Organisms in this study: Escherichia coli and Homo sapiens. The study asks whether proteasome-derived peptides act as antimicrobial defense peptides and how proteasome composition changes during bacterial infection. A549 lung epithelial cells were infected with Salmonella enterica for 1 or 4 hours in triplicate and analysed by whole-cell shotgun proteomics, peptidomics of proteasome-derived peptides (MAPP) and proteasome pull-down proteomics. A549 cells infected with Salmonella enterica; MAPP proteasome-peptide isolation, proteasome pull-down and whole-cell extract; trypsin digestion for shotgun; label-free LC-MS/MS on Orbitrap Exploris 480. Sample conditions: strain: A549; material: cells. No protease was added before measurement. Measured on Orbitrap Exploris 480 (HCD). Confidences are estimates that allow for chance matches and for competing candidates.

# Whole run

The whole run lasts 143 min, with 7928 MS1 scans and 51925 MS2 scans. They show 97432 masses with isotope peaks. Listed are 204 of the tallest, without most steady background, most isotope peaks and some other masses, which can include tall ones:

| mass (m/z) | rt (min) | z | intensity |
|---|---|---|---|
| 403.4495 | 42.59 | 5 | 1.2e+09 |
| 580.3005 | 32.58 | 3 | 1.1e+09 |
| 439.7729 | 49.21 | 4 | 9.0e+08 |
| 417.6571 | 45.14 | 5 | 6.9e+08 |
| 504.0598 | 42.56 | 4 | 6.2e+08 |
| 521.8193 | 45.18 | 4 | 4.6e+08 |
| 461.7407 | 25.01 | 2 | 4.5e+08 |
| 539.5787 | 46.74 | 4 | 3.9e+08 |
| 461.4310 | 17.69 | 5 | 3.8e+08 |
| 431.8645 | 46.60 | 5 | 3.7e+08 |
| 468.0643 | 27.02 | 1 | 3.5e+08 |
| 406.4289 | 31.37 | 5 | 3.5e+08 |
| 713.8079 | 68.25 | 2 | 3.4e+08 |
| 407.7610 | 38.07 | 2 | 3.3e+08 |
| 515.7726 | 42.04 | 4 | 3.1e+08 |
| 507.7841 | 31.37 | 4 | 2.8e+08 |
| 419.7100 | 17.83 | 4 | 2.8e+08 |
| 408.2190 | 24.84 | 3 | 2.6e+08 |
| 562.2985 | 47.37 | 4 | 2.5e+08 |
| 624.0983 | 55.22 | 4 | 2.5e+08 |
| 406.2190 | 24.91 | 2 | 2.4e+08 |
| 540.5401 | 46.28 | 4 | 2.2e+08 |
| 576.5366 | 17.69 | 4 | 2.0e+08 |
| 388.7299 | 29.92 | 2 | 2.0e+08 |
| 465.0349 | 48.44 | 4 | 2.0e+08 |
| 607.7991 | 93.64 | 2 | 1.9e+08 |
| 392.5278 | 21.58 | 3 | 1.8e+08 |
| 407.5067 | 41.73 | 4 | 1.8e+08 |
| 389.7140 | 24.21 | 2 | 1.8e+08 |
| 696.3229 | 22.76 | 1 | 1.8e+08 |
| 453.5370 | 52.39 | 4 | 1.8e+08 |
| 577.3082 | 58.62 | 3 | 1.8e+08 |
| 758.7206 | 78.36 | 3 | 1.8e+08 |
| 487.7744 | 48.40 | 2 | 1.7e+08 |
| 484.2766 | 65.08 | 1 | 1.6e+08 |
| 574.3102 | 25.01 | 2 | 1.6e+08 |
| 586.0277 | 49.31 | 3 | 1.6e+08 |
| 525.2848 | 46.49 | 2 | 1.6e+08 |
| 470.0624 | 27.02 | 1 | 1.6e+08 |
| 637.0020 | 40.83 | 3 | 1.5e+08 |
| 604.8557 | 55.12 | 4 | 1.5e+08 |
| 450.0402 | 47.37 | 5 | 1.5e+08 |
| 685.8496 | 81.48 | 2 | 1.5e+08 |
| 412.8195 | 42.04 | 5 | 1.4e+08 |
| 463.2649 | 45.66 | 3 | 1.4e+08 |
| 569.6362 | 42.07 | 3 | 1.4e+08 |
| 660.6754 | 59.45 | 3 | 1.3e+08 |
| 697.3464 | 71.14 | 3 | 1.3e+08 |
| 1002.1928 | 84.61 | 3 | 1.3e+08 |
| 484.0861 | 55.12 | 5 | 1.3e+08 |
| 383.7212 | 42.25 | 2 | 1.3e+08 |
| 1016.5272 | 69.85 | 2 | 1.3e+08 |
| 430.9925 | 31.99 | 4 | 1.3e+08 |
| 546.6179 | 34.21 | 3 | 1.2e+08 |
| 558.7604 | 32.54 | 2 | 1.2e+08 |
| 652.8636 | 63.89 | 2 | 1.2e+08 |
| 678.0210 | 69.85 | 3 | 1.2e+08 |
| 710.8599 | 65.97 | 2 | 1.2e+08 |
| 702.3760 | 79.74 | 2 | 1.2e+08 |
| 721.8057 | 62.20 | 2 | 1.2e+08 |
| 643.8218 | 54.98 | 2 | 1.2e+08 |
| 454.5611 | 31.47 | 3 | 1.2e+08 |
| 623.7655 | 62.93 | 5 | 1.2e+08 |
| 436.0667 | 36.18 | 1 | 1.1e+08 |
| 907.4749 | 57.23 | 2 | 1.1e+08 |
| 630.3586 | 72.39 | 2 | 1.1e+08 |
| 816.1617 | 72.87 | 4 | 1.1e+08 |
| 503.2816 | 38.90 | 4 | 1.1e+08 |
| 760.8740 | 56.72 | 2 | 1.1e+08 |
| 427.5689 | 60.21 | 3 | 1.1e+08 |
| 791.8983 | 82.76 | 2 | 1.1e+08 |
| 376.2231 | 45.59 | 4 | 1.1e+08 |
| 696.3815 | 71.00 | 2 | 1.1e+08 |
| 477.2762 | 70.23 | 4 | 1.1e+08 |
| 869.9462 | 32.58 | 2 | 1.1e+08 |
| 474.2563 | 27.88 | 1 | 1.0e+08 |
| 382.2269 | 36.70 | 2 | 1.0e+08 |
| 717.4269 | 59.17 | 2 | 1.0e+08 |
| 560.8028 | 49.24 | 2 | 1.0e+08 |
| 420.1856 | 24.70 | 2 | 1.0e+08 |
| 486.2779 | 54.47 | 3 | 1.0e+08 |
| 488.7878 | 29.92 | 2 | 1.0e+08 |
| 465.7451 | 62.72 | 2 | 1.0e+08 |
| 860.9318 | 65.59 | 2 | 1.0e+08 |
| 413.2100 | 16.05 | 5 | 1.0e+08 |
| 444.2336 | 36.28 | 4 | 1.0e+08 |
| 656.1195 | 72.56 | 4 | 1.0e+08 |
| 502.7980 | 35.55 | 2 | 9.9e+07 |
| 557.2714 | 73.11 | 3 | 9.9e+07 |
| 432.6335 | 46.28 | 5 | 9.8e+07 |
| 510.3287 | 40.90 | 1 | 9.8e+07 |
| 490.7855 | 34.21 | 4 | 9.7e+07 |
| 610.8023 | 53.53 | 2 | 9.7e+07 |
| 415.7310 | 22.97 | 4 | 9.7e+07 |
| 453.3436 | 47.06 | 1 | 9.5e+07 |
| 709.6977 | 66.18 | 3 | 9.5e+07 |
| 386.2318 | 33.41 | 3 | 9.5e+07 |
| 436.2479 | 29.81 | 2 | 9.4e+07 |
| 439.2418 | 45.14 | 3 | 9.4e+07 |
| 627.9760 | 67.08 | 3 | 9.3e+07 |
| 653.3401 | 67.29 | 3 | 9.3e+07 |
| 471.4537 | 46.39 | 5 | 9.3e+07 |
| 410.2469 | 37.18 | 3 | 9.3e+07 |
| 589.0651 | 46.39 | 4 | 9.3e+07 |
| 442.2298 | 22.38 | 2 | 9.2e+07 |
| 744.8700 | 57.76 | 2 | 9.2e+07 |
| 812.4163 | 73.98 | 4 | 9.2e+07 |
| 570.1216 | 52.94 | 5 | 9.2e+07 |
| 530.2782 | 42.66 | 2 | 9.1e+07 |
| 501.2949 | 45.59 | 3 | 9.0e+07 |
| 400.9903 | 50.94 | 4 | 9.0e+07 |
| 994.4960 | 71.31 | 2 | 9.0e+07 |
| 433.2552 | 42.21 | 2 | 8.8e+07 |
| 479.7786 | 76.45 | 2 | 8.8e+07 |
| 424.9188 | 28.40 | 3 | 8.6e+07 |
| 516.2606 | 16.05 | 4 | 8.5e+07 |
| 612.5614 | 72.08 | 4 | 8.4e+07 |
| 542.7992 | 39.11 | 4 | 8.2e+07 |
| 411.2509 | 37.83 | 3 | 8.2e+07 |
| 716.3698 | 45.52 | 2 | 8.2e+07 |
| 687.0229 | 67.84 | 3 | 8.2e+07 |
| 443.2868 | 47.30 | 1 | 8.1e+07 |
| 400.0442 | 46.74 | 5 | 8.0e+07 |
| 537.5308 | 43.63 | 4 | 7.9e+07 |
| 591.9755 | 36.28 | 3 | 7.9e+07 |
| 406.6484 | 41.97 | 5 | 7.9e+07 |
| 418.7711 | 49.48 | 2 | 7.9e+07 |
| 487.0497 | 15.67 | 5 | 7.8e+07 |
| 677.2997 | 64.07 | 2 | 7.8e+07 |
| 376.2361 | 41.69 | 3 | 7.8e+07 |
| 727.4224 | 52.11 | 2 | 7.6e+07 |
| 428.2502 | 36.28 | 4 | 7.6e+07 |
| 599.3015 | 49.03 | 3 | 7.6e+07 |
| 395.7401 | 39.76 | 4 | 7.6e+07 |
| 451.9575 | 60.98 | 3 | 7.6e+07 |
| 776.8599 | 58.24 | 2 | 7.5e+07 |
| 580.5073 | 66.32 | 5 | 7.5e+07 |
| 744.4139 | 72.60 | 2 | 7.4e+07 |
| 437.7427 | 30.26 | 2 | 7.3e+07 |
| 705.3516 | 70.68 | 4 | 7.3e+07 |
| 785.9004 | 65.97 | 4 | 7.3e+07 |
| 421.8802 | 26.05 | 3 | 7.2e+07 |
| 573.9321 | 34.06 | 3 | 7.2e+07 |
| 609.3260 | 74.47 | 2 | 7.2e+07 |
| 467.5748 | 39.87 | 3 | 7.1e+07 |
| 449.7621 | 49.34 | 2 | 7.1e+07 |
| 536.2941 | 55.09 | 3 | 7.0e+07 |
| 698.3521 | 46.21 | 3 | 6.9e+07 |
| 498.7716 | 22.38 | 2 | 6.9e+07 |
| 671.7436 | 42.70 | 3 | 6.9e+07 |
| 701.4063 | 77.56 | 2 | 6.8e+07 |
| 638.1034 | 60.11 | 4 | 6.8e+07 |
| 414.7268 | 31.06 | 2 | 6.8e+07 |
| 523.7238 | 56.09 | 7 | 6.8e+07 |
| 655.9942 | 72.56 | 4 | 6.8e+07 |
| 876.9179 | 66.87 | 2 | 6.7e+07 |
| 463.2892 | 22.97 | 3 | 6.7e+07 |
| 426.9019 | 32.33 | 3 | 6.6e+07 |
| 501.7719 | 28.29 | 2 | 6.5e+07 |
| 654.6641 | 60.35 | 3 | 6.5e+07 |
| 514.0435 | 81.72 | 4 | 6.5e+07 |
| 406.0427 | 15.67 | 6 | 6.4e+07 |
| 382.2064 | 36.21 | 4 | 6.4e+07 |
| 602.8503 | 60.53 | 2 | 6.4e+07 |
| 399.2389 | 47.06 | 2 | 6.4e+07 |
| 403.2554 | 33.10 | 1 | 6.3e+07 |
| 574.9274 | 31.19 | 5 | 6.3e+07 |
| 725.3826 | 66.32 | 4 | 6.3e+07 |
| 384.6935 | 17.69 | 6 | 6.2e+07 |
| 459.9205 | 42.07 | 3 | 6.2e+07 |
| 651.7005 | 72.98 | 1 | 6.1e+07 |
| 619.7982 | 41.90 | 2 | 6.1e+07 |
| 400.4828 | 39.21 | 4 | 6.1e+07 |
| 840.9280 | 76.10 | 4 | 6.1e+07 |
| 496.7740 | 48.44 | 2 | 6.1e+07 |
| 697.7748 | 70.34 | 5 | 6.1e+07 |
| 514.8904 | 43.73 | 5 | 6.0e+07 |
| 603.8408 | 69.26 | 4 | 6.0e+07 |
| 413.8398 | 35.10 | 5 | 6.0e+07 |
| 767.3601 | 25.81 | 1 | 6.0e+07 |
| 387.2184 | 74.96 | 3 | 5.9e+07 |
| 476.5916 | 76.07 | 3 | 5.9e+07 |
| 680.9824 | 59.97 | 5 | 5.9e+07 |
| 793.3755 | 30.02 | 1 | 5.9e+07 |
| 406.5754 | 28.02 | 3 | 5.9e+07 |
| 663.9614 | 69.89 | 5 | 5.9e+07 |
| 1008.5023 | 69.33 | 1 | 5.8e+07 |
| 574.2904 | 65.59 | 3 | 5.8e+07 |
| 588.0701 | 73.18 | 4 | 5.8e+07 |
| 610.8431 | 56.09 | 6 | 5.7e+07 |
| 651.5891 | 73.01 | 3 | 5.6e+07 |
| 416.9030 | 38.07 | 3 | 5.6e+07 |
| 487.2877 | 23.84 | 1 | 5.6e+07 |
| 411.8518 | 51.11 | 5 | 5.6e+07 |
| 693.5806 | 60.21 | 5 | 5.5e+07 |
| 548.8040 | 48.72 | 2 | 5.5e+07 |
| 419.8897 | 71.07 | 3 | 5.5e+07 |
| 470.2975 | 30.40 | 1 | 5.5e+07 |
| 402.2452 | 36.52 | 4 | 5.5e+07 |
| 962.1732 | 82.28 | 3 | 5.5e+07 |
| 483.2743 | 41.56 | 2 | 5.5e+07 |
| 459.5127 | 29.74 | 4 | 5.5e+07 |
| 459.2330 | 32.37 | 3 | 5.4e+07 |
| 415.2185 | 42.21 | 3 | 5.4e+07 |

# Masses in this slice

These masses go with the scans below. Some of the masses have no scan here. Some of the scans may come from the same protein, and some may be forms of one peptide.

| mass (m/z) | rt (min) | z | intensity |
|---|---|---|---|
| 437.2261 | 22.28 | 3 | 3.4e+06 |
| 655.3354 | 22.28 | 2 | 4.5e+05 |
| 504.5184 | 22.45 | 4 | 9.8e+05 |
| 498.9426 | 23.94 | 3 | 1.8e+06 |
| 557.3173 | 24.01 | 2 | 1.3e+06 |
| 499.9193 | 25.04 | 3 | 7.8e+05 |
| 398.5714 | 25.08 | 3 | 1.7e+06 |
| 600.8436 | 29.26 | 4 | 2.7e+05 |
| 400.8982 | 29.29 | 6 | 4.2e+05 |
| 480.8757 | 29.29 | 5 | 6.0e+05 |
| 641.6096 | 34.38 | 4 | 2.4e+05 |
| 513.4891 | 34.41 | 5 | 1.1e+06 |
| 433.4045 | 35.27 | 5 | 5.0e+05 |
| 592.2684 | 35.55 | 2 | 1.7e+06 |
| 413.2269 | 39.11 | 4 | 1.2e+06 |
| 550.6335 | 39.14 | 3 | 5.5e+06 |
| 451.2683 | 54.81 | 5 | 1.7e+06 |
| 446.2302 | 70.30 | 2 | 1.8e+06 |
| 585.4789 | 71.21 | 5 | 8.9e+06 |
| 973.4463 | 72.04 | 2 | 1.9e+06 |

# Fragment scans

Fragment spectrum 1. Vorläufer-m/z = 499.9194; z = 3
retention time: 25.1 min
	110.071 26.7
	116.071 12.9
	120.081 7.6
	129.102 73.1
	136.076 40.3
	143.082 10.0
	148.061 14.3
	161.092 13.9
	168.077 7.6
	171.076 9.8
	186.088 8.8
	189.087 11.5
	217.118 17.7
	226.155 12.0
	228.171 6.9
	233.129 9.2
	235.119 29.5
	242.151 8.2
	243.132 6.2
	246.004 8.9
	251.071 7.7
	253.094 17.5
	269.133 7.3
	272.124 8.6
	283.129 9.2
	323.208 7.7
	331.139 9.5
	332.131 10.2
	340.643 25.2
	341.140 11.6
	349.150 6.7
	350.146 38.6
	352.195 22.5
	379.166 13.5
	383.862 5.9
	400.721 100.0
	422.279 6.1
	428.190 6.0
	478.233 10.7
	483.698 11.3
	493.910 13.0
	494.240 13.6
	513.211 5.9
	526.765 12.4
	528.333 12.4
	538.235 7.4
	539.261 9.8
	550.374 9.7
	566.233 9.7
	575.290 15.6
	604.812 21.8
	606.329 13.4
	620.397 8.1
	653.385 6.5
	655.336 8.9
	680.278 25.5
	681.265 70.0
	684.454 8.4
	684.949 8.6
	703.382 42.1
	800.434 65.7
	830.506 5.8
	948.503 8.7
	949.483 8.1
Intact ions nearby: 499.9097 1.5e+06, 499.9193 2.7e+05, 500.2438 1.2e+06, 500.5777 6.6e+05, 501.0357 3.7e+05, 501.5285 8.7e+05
Peak assignments: y8 = 948.503 | y10^2+ +PY = 604.812 | y11^2+ +T = 655.336 | b2 +ST = 189.087 | y2-H2O = 242.151 | y2-NH3 = 243.132 | b2-H2O = 171.076 | b3-H2O = 272.124 | a2 = 161.092 | prec-H2O^3+ = 493.910 | prec-NH3^3+ = 494.240 | immonium Y = 136.076
Candidates:
1) STTPYSEKDTKQI 90%
Probably mixed in: QGYPHDPPKVKCE [z=3] - y1 = 148.061 | b2 = 186.088 | y2 = 251.071 | b3 = 349.150 | y3 = 379.166 | y4 = 478.233 | y5 = 606.329 | y6 = 703.382 | y7 = 800.434

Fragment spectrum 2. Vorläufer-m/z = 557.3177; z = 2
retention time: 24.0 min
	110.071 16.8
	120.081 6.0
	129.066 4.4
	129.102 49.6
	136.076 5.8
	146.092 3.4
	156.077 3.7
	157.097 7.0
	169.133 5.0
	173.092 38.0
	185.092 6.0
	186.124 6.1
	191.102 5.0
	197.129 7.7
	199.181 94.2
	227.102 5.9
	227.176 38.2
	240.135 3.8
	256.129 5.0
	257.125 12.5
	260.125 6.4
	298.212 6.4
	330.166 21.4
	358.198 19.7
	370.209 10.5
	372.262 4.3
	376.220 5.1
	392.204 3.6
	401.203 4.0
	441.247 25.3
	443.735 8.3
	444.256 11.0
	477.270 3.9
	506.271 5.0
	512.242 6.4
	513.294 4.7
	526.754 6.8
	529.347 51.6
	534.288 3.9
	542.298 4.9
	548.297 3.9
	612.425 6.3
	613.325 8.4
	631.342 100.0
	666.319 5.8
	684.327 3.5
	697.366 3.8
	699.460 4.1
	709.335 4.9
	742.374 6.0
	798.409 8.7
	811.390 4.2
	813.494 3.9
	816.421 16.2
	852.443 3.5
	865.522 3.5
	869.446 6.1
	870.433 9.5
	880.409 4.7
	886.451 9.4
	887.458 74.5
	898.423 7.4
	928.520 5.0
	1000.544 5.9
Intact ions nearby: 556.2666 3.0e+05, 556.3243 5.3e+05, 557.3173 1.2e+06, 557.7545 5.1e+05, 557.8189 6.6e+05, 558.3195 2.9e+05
Peak assignments: y2 +TA = 191.102 | y4 +GK = 376.220 | y5 +T = 477.270 | y6 +G = 534.288 | y7 +P = 631.342 | y9 +GQ = 816.421 | y10 +A = 887.458 | y11 +I = 1000.544 | b2 +LI = 227.176 | b3 +A = 298.212 | y2-H2O = 173.092 | y7-H2O = 613.325 | y8-NH3 = 742.374 | y9-H2O = 798.409 | y10-H2O = 869.446 | y10-NH3 = 870.433 | a2 = 199.181 | int. AG = 129.066 | int. GK = 186.124 | int. PGT = 256.129 | int. AGQ = 257.125 | int. IAGQ = 370.209 | int. PGTGK = 441.247
Candidates:
1) LIAGQPGTGKTA 99%

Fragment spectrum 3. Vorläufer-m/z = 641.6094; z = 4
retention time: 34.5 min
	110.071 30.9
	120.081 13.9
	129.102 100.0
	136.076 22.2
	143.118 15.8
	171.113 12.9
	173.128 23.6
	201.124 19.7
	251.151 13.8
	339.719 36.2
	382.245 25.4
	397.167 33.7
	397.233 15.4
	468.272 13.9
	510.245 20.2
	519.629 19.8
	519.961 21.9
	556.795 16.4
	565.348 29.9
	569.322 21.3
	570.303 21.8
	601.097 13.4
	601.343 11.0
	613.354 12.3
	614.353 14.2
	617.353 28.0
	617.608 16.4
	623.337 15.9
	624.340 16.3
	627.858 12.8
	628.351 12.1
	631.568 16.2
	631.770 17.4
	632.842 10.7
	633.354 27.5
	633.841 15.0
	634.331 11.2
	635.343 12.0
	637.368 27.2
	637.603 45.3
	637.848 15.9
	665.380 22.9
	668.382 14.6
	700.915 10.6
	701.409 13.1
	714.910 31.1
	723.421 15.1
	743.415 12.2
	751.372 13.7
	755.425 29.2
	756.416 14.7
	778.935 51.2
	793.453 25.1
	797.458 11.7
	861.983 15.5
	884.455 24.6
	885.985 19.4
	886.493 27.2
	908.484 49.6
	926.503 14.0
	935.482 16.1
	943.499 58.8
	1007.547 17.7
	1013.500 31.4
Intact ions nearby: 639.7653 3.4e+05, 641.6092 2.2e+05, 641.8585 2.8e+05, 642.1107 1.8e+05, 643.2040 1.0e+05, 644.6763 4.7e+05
Peak assignments: y4 = 565.348 | y5^2+ +I = 339.719 | y6 +D = 793.453 | y6^2+ = 397.233 | y7 +D = 908.484 | y8 +V = 1007.547 | b12^2+ = 665.380 | b13^2+ +V = 714.910 | b14^2+ +Q = 778.935 | b14^3+ = 519.629 | b16^2+ +VD = 885.985 | b17^2+ +D = 943.499 | immonium Y = 136.076 | b14^3+ isotope = 519.961 | b16^2+ isotope = 886.493
Candidates:
1) ASLVCRKRKGTEVQVDDIKRVY 90%

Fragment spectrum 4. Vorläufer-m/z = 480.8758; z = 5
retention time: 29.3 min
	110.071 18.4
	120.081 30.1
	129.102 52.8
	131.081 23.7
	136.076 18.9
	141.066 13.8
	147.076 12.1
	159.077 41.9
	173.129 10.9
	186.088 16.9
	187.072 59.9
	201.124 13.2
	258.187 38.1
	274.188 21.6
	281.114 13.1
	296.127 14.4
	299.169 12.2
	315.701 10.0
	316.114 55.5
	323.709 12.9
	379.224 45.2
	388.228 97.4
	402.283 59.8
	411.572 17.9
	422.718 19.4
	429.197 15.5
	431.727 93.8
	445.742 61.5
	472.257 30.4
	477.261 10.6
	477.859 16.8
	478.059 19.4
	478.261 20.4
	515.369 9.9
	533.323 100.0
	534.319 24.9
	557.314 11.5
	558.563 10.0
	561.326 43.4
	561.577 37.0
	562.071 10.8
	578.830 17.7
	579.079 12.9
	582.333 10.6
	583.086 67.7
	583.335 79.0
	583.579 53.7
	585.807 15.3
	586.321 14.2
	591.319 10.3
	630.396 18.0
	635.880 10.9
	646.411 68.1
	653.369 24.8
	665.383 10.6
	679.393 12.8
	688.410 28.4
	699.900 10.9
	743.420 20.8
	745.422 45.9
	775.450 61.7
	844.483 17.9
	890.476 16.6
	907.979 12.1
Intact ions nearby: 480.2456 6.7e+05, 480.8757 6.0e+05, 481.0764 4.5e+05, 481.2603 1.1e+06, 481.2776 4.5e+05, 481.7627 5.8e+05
Relative to scan 3, this peptide measures about 163.07 Da lighter. The peaks in common include that scan's b12^2+. Moved by the same mass, divided by the ion's charge: that scan's y4 to 402.283 (y3 here), y5^2+ to 258.187 (y4^2+ here), y6 to 630.396 (y5 here), y6^2+ to 315.701 (y5^2+ here), y7 to 745.422 (y6 here).
Peak assignments: y2 +RV = 274.188 | y3 +K = 402.283 | y4 +I = 515.369 | y4^2+ = 258.187 | y5 +D = 630.396 | y5^2+ = 315.701 | y6 +D = 745.422 | y7 +V = 844.483 | b2 +AS = 159.077 | b12^2+ = 665.383 | y8-NH3^2+ = 478.261 | b2-H2O = 141.066 | a2 = 131.081
Candidates:
1) ASLVCRKRKGTEVQVDDIKRV 90%
Probably mixed in: ADELMKRV [z=2] - b2 = 187.072 | b3 = 316.114 | b4 = 429.197 | y4 = 533.323 | y5 = 646.411 | y6 = 775.450 | y7 = 890.476

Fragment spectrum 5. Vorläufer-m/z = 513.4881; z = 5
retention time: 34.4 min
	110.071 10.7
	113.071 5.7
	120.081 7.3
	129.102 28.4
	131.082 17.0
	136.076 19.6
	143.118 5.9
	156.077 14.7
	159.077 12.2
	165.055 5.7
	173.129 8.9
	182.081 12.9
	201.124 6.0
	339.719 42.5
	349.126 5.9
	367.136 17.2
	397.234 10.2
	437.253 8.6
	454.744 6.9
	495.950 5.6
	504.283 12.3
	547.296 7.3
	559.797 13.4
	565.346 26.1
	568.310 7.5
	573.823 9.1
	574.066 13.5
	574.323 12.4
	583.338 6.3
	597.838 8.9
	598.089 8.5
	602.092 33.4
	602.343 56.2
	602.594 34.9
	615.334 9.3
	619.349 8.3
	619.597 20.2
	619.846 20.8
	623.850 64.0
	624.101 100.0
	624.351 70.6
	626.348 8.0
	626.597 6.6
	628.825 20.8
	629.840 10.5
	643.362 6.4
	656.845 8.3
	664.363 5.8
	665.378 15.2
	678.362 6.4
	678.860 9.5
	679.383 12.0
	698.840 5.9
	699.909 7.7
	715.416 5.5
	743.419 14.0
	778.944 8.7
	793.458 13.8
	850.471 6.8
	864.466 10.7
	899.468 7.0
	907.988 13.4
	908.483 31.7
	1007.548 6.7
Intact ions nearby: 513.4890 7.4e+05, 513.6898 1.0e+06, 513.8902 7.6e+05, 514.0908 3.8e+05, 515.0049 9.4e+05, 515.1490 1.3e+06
Same neutral mass as scan 3, at another charge and at about the same time. The peaks in common include scan 3's b12^2+, b14^2+, y4, y5^2+, y6, y6^2+, y7 and y8.
Peak assignments: y1 +Y = 182.081 | y3 +RV = 437.253 | y4 +K = 565.346 | y5^2+ +I = 339.719 | y6 +D = 793.458 | y6^2+ = 397.234 | y7 +D = 908.483 | y7^2+ = 454.744 | y8 +V = 1007.548 | y8^2+ = 504.283 | y9^2+ +Q = 568.310 | b2 +AS = 159.077 | b12^2+ = 665.378 | b14^2+ +VQ = 778.944 | y9-NH3^2+ = 559.797 | a2 = 131.082 | immonium Y = 136.076
Candidates:
1) ASLVCRKRKGTEVQVDDIKRVY 90%

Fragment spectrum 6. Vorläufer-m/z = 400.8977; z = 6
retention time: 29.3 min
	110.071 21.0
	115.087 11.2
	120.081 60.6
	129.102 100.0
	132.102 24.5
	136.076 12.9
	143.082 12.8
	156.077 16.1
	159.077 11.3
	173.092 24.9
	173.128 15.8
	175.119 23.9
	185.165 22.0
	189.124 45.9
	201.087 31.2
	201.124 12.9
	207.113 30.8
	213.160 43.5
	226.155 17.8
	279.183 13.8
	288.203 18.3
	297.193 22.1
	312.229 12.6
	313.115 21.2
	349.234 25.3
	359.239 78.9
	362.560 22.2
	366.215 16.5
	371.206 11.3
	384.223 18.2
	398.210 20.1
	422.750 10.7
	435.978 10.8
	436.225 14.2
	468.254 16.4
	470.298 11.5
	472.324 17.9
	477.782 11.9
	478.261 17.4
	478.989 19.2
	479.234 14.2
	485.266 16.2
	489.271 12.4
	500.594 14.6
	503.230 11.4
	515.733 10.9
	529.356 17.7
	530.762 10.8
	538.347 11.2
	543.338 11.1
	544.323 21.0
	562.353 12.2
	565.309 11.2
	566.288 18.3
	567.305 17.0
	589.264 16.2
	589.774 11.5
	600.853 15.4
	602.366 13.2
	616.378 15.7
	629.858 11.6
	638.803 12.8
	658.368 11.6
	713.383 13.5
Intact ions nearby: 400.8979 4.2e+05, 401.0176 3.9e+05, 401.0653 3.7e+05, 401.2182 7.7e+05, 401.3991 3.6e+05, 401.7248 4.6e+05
Peak assignments: y7^2+ = 422.750 | b2 +AS = 159.077 | b11^2+ = 600.853 | y8-NH3^2+ = 478.261 | b7-NH3^2+ = 371.206
Candidates:
1) ASLVCRKRKGTEVQVDDIKRV 60%

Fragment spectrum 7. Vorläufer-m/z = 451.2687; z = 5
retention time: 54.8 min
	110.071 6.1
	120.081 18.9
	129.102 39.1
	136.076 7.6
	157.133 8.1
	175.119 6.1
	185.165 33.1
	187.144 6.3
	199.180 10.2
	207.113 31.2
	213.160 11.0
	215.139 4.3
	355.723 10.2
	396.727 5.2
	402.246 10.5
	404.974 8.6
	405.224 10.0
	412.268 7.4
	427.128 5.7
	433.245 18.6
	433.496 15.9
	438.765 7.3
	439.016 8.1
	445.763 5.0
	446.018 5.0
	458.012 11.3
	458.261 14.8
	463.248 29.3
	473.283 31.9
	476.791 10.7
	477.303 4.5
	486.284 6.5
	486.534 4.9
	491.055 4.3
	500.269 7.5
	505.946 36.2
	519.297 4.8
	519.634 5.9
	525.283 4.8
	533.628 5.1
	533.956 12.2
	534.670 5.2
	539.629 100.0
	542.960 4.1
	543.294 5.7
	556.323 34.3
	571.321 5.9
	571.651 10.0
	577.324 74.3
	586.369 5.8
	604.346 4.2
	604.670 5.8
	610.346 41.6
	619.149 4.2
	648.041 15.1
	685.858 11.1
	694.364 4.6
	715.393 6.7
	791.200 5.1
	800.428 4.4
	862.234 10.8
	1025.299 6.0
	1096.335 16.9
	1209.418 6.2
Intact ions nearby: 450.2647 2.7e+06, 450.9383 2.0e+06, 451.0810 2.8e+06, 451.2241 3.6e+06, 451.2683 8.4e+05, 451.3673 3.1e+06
Peak assignments: y4 = 402.246 | y5 +A = 473.283 | y6 +I = 586.369 | y13^2+ = 715.393 | b7^2+ = 355.723 | b8^2+ +L = 412.268 | b9^2+ +E = 476.791 | b15^3+ = 556.323
Candidates:
1) RRAAGVVLEMIREGKIAGRAV 90%

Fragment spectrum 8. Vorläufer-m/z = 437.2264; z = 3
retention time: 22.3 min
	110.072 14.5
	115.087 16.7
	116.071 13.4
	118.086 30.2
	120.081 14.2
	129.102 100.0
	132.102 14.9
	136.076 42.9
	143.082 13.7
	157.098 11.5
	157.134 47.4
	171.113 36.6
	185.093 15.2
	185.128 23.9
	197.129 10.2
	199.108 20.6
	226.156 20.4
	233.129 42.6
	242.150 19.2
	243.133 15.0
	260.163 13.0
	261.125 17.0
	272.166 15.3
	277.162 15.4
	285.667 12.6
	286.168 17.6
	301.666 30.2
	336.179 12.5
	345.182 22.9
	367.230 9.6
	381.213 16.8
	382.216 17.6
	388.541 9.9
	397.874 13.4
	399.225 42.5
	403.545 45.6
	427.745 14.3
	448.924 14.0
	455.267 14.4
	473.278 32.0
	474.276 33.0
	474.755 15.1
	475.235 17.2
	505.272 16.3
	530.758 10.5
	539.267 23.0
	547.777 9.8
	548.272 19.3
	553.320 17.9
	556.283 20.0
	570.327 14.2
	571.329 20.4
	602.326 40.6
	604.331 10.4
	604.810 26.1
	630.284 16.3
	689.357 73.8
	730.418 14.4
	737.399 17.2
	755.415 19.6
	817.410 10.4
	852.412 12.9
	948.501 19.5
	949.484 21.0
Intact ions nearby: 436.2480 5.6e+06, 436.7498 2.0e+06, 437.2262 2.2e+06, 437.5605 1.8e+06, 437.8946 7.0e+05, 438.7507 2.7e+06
Peak assignments: y1 +I = 132.102 | y2 +Q = 260.163 | y5 +DTK = 604.331 | y8 +SEK = 948.501 | y8^2+ = 474.755 | y9^2+ +Y = 556.283 | y10^2+ +P = 604.810 | y10^3+ = 403.545 | b2 +TP = 199.108 | y2-H2O = 242.150 | y2-NH3 = 243.133 | y9-NH3^2+ = 547.777 | a2 = 171.113 | immonium Y = 136.076
Candidates:
1) TPYSEKDTKQI 99%

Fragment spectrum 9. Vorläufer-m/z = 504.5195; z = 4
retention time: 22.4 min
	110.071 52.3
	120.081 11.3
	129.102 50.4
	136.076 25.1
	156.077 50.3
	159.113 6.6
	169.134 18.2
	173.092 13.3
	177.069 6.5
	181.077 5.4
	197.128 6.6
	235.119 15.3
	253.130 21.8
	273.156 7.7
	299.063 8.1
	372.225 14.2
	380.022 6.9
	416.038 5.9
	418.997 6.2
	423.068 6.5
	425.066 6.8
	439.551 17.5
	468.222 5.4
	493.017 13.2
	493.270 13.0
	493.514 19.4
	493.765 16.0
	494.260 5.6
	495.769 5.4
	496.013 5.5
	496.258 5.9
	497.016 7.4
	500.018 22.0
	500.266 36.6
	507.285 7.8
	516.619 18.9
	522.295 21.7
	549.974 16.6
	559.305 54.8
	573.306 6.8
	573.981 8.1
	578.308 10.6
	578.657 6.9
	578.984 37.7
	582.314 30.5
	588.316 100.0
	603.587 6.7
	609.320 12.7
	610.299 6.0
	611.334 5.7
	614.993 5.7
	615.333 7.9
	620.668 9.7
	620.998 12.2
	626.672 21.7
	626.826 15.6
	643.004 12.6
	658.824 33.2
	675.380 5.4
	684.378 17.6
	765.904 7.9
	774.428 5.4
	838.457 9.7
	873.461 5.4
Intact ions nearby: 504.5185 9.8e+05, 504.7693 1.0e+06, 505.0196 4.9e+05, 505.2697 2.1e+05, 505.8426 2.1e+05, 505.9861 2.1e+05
Peak assignments: y1 +H = 156.077 | y2 +P = 253.130 | y4 +QS = 468.222 | y16^3+ = 614.993 | b2 +AT = 173.092 | b14^2+ = 774.428 | b14^3+ = 516.619 | b15^2+ +Q = 838.457 | b15^3+ = 559.305 | b16^3+ +S = 588.316 | b17^3+ +P = 620.668 | y2-H2O = 235.119 | b13-NH3^2+ = 684.378 | b14-NH3^2+ = 765.904 | b16-NH3^2+ = 873.461 | prec-H2O^4+ = 500.018 | immonium H = 110.071 | immonium Y = 136.076 | prec-H2O^4+ isotope = 500.266 | b17^3+ isotope = 620.998
Candidates:
1) ATNRGITRIRGTSYQSPH 90%

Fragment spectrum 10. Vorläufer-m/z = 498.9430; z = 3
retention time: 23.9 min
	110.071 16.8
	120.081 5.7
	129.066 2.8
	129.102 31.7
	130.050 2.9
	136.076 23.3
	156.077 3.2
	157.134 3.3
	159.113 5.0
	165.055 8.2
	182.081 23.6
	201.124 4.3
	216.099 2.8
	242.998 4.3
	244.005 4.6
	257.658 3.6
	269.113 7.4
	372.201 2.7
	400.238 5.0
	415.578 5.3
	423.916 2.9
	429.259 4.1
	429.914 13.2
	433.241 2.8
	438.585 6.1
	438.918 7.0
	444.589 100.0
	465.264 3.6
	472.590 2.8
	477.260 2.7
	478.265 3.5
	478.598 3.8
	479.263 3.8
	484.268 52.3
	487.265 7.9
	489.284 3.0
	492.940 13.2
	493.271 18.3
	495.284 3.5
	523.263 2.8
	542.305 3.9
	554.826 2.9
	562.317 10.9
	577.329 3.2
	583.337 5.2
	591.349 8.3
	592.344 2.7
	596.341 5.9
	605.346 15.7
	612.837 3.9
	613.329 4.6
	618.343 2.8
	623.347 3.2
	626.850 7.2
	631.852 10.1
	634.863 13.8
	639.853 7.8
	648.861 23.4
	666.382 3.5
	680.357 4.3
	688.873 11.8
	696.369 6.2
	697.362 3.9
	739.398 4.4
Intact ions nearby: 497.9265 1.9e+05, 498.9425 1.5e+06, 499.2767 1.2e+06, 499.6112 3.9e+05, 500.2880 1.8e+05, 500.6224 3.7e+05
Peak assignments: y1 +Y = 182.081 | y2 +S = 269.113 | y6 = 696.369 | y8^2+ +TR = 477.260 | y10^2+ +GI = 562.317 | y12^3+ +NR = 465.264 | b2 +TN = 216.099 | b3 +R = 372.201 | b5 +GI = 542.305 | y11-NH3^2+ = 631.852 | y12-NH3^2+ = 688.873 | b10-NH3^2+ = 554.826 | b11-NH3^2+ = 605.346 | b12-NH3^2+ = 648.861 | prec-H2O^3+ = 492.940 | prec-NH3^3+ = 493.271 | immonium Y = 136.076
Candidates:
1) TNRGITRIRGTSY 95%

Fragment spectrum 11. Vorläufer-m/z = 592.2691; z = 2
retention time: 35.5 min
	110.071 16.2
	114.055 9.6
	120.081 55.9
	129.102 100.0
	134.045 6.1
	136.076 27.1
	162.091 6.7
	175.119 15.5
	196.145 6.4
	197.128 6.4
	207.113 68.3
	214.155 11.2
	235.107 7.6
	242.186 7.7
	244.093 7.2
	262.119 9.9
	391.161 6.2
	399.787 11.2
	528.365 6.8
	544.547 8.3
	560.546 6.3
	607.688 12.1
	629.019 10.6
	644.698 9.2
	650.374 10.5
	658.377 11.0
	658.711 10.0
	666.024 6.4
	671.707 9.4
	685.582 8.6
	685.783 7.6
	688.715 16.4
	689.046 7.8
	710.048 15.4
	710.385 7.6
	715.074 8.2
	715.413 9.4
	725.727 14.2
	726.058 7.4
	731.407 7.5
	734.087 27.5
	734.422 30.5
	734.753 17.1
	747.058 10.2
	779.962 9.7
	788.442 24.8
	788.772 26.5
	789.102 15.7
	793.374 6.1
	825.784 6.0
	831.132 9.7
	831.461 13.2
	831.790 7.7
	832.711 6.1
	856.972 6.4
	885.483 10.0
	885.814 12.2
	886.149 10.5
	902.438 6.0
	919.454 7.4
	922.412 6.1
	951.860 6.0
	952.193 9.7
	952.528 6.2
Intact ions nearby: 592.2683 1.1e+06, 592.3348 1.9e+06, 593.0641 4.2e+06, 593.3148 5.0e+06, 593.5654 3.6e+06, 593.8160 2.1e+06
Peak assignments: y1 +D = 134.045 | y7 = 793.374 | y8 +E = 922.412 | b2 +FN = 262.119 | b3 +E = 391.161 | b8 = 919.454 | immonium F = 120.081
Candidates:
1) FNELKGETMD 90%

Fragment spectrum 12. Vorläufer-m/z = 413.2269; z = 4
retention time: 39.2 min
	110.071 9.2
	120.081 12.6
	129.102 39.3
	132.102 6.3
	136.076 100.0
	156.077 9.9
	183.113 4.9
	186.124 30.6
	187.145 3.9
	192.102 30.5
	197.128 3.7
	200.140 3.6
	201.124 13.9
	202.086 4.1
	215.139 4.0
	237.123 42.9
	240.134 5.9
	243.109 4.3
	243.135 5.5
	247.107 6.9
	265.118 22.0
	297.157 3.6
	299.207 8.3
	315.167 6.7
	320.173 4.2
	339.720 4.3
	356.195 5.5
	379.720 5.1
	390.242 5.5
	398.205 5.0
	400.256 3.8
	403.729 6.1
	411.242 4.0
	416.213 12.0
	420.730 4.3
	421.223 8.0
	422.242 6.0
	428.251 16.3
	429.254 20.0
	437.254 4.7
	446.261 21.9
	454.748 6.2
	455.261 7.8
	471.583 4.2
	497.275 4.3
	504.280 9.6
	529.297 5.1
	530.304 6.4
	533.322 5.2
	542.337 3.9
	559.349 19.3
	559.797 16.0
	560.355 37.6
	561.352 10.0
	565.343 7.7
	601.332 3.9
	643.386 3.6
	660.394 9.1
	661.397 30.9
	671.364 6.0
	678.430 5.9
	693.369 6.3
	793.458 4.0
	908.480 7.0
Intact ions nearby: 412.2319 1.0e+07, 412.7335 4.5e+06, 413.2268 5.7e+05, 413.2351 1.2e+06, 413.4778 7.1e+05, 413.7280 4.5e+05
Compared with scan 5, this peptide measures about 913.53 Da lighter. Shared peaks include that scan's y3, y4, y5^2+, y6, y7, y7^2+ and y8^2+.
Peak assignments: y3 +RVY = 437.254 | y4 +K = 565.343 | y5 +I = 678.430 | y5^2+ = 339.720 | y6 +D = 793.458 | y7 +D = 908.480 | y7^2+ = 454.748 | y8^2+ +V = 504.280 | b2 +KG = 186.124 | b4 +TE = 416.213 | y5-NH3 = 661.397 | y9-NH3^2+ = 559.797 | b4-H2O = 398.205 | b5-H2O = 497.275 | immonium Y = 136.076
Candidates:
1) KGTEVQVDDIKRVY 98%

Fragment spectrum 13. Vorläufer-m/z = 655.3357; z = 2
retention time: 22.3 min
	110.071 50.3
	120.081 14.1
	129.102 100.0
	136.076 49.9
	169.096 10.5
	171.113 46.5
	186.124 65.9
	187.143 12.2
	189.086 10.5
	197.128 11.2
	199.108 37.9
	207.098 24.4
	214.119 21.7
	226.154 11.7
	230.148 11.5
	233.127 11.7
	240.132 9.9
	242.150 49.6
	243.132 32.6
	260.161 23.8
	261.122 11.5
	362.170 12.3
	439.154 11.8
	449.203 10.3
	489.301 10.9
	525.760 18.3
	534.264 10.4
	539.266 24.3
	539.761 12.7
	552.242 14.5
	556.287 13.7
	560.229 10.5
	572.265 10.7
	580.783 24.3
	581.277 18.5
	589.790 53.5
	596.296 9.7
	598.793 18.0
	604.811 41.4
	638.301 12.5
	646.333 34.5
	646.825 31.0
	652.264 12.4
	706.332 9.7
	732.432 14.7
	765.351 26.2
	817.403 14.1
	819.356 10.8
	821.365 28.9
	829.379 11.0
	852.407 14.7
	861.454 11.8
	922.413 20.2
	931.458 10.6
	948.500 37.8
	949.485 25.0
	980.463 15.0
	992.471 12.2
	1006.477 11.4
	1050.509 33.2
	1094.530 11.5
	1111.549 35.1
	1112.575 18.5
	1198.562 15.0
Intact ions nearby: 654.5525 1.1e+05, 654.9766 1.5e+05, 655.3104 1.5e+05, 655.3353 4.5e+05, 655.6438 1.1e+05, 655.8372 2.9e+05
Same neutral mass as scan 8, at another charge and at about the same time. The peaks in common include scan 8's b2, y2, y8, y9^2+ and y10^2+.
Peak assignments: y2 +QI = 260.161 | y4 +TK = 489.301 | y6 +KD = 732.432 | y7 +E = 861.454 | y8 +S = 948.500 | y9 +Y = 1111.549 | y9^2+ = 556.287 | y10^2+ +P = 604.811 | b2 +TP = 199.108 | b3 +Y = 362.170 | b4 +S = 449.203 | b6 +EK = 706.332 | b7 +D = 821.365 | b8 +T = 922.413 | b9 +K = 1050.509 | b9^2+ = 525.760 | b10^2+ +Q = 589.790 | y2-H2O = 242.150 | y2-NH3 = 243.132 | y8-NH3 = 931.458 | y9-NH3 = 1094.530 | y10-NH3^2+ = 596.296 | b5-H2O = 560.229 | b10-H2O^2+ = 580.783 | b10-NH3^2+ = 581.277 | a2 = 171.113 | prec-H2O^2+ = 646.333 | prec-NH3^2+ = 646.825 | int. TK = 230.148 | int. PY-CO = 233.127 | int. PY = 261.122 | immonium Y = 136.076
Candidates:
1) TPYSEKDTKQI 99%

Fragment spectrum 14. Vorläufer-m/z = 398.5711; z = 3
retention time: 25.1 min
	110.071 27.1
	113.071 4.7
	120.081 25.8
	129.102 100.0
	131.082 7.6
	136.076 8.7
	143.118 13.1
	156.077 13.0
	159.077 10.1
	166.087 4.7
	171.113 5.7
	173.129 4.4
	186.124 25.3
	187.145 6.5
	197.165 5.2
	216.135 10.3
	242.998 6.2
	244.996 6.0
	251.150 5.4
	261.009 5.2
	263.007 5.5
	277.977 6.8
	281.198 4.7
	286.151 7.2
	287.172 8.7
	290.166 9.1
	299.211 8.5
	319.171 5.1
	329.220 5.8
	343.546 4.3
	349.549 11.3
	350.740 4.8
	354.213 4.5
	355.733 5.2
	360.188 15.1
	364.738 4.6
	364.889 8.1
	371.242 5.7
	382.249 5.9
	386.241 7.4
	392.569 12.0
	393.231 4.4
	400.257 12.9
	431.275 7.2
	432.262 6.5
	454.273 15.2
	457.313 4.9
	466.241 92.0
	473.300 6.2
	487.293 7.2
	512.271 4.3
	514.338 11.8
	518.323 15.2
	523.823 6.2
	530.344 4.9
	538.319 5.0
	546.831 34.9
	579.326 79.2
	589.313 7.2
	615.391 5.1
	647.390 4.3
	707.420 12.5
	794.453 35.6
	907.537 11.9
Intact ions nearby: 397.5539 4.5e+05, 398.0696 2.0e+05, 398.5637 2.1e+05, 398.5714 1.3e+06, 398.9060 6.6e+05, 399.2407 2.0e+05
Peak assignments: y1 +F = 166.087 | y4 +GRS = 466.241 | y5 +L = 579.326 | y5^2+ = 290.166 | y6 +K = 707.420 | y6^2+ = 354.213 | y7 +S = 794.453 | y8 +I = 907.537 | y8^2+ = 454.273 | y9^2+ +K = 518.323 | y10^2+ +G = 546.831 | y10^3+ = 364.889 | b2 +TG = 159.077 | b3 +K = 287.172 | b4 +I = 400.257 | b5 +S = 487.293 | b7^2+ +KL = 364.738 | y10-NH3^2+ = 538.319 | b4-H2O = 382.249 | b7-H2O^2+ = 355.733 | a2 = 131.082 | prec-H2O^3+ = 392.569 | int. LG-CO = 143.118 | int. LG = 171.113 | int. GK = 186.124 | int. SK = 216.135 | int. GKI = 299.211 | int. KIS = 329.220 | int. GKIS = 386.241 | int. KISK = 457.313 | immonium F = 120.081
Candidates:
1) TGKISKLGRSF 99%

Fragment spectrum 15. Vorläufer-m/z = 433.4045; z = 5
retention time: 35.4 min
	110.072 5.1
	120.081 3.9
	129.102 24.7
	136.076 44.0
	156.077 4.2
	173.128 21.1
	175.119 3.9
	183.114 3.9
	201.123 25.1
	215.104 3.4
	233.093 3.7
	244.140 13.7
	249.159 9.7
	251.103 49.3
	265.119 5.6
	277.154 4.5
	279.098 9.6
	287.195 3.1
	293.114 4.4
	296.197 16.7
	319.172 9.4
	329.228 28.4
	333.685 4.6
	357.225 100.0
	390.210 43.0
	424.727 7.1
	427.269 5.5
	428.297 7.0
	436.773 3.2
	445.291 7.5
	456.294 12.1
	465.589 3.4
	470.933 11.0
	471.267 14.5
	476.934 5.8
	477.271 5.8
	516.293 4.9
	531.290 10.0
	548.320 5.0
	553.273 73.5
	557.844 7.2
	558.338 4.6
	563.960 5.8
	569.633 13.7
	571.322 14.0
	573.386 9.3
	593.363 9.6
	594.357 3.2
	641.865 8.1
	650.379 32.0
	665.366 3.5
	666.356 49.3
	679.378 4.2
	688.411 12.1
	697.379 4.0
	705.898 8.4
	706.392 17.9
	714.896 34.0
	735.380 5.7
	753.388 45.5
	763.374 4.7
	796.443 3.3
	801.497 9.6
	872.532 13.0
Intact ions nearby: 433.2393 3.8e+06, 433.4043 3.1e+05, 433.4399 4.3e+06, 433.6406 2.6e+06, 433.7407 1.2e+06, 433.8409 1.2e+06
Peak assignments: no ion series assigned
Candidates: unknown
Seems to contain ions of: RSLVDYENANKALDKARAK [z=5] - b2 = 244.140 | b3 = 357.225 | y4 = 445.291 | b4 = 456.294 | b5 = 571.322 | y5 = 573.386 | y6 = 688.411 | y7 = 801.497 | y8 = 872.532

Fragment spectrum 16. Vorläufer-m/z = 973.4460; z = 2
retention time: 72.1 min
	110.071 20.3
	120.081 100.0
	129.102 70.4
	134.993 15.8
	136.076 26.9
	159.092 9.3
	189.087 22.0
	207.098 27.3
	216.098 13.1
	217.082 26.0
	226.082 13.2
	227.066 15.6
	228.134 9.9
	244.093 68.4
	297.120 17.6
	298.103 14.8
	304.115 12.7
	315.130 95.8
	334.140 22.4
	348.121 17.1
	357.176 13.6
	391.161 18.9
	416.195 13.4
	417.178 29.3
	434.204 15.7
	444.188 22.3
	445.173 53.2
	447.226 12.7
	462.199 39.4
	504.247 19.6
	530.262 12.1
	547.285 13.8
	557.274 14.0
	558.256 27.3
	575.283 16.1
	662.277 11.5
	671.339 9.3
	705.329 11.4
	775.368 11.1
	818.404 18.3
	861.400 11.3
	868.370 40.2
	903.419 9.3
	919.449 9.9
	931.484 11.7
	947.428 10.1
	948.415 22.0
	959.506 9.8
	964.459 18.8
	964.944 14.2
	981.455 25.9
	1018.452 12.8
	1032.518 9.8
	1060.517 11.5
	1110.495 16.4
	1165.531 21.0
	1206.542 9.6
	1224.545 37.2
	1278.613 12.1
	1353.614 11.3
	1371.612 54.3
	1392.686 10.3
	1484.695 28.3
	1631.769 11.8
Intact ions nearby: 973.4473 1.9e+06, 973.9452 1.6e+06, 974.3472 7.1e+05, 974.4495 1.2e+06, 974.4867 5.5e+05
Peak assignments: y2 +TS = 207.098 | y8 = 868.370 | y9 +L = 981.455 | y10 +E = 1110.495 | y11 +N = 1224.545 | y12 +F = 1371.612 | y13 +L = 1484.695 | y14 +F = 1631.769 | b2 +QD = 244.093 | b3 +A = 315.130 | b4 +F = 462.199 | b5 +L = 575.283 | b12 = 1392.686 | y2-H2O = 189.087 | y3-H2O = 304.115 | y11-H2O = 1206.542 | b2-H2O = 226.082 | b2-NH3 = 227.066 | b3-H2O = 297.120 | b3-NH3 = 298.103 | b4-H2O = 444.188 | b4-NH3 = 445.173 | b5-H2O = 557.274 | b5-NH3 = 558.256 | b6-NH3 = 705.329 | b8-H2O = 947.428 | b8-NH3 = 948.415 | b9-H2O = 1060.517 | b15-H2O^2+ = 861.400 | a2 = 216.098 | a4 = 434.204 | a5 = 547.285 | int. DT = 217.082 | int. DAF = 334.140 | int. TMD = 348.121 | int. NEL = 357.176 | int. FNE = 391.161 | int. DAFL = 447.226 | int. LFNE = 504.247 | immonium F = 120.081
Candidates:
1) QDAFLFNELKGETMDTS 99%

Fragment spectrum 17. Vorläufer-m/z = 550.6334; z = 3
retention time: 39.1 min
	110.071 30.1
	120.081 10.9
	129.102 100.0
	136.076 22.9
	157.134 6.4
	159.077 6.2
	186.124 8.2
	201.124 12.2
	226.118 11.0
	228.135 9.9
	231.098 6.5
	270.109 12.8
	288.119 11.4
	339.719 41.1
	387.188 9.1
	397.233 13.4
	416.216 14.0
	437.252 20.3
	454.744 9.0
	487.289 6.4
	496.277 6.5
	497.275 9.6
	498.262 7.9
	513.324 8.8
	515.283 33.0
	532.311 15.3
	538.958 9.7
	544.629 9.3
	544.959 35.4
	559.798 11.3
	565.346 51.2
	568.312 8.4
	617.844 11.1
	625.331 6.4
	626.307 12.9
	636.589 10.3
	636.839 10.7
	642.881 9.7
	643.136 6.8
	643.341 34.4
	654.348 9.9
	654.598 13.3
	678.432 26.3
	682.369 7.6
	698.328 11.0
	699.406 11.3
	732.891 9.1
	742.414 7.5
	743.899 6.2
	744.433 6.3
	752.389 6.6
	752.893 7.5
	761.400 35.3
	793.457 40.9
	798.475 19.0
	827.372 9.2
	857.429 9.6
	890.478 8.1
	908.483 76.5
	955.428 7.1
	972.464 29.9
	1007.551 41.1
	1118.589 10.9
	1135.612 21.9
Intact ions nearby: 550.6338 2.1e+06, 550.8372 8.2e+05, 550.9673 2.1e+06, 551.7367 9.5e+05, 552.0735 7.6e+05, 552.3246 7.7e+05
Same neutral mass as scan 12, at another charge and at about the same time. Shared peaks include scan 12's b4, y3, y4, y5, y5^2+, y6, y7 and y7^2+.
Peak assignments: y3 +RVY = 437.252 | y4 +K = 565.346 | y5 +I = 678.432 | y5^2+ = 339.719 | y6 +D = 793.457 | y6^2+ = 397.233 | y7 +D = 908.483 | y7^2+ = 454.744 | y8 +V = 1007.551 | y9 +Q = 1135.612 | y9^2+ = 568.312 | y10^2+ +V = 617.844 | y11^2+ +E = 682.369 | y12^2+ +T = 732.891 | y13^2+ +G = 761.400 | b2 +KG = 186.124 | b4 +TE = 416.216 | b5 +V = 515.283 | b6 +Q = 643.341 | b7 +V = 742.414 | b8 +D = 857.429 | b9 +D = 972.464 | y7-H2O = 890.478 | y9-NH3 = 1118.589 | y9-NH3^2+ = 559.798 | y13-H2O^2+ = 752.389 | y13-NH3^2+ = 752.893 | b5-H2O = 497.275 | b5-NH3 = 498.262 | b6-H2O = 625.331 | b6-NH3 = 626.307 | b9-NH3 = 955.428 | a5 = 487.289 | prec-H2O^3+ = 544.629 | prec-NH3^3+ = 544.959 | int. GT = 159.077 | int. VQ = 228.135 | int. TE = 231.098 | int. GTE-H2O = 270.109 | int. GTE = 288.119 | int. GTEV = 387.188 | immonium Y = 136.076
Candidates:
1) KGTEVQVDDIKRVY 99%

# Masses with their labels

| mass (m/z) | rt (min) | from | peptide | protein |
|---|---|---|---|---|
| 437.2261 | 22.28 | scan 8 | TPYSEKDTKQI | RUVBL2 |
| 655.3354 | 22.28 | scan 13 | TPYSEKDTKQI | RUVBL2 |
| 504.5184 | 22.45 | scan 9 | ATNRGITRIRGTSYQSPH | RUVBL2 |
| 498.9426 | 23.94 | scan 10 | TNRGITRIRGTSY | RUVBL2 |
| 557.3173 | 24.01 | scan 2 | LIAGQPGTGKTA | RUVBL2 |
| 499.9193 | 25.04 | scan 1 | STTPYSEKDTKQI | RUVBL2 |
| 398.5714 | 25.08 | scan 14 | TGKISKLGRSF | RUVBL2 |
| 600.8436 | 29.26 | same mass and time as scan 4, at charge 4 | ASLVCRKRKGTEVQVDDIKRV | RUVBL2 |
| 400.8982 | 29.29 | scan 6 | ASLVCRKRKGTEVQVDDIKRV (uncertain) | RUVBL2, if the peptide is right |
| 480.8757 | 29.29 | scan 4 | ASLVCRKRKGTEVQVDDIKRV | RUVBL2 |
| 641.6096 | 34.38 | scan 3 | ASLVCRKRKGTEVQVDDIKRVY | RUVBL2 |
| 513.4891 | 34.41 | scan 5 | ASLVCRKRKGTEVQVDDIKRVY | RUVBL2 |
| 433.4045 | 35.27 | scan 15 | unassigned | - |
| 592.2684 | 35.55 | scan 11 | FNELKGETMD | RUVBL2 |
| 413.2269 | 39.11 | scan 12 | KGTEVQVDDIKRVY | RUVBL2 |
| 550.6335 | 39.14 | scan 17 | KGTEVQVDDIKRVY | RUVBL2 |
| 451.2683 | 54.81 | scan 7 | RRAAGVVLEMIREGKIAGRAV | RUVBL2 |
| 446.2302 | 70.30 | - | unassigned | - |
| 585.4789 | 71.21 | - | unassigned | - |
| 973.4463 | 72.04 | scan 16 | QDAFLFNELKGETMDTS | RUVBL2 |

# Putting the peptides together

- Scans 1, 2, 3, 4, 5, 7, 8, 9, 10, 11, 12, 13, 14, 16 and 17: 12 peptides of RuvB-like 2 (RUVBL2, Q9Y230). These scans cover residues 53-85, 199-209, 327-344, 358-370, 409-430 and 447-463 of its 463 residues. Scan 6 may belong here too.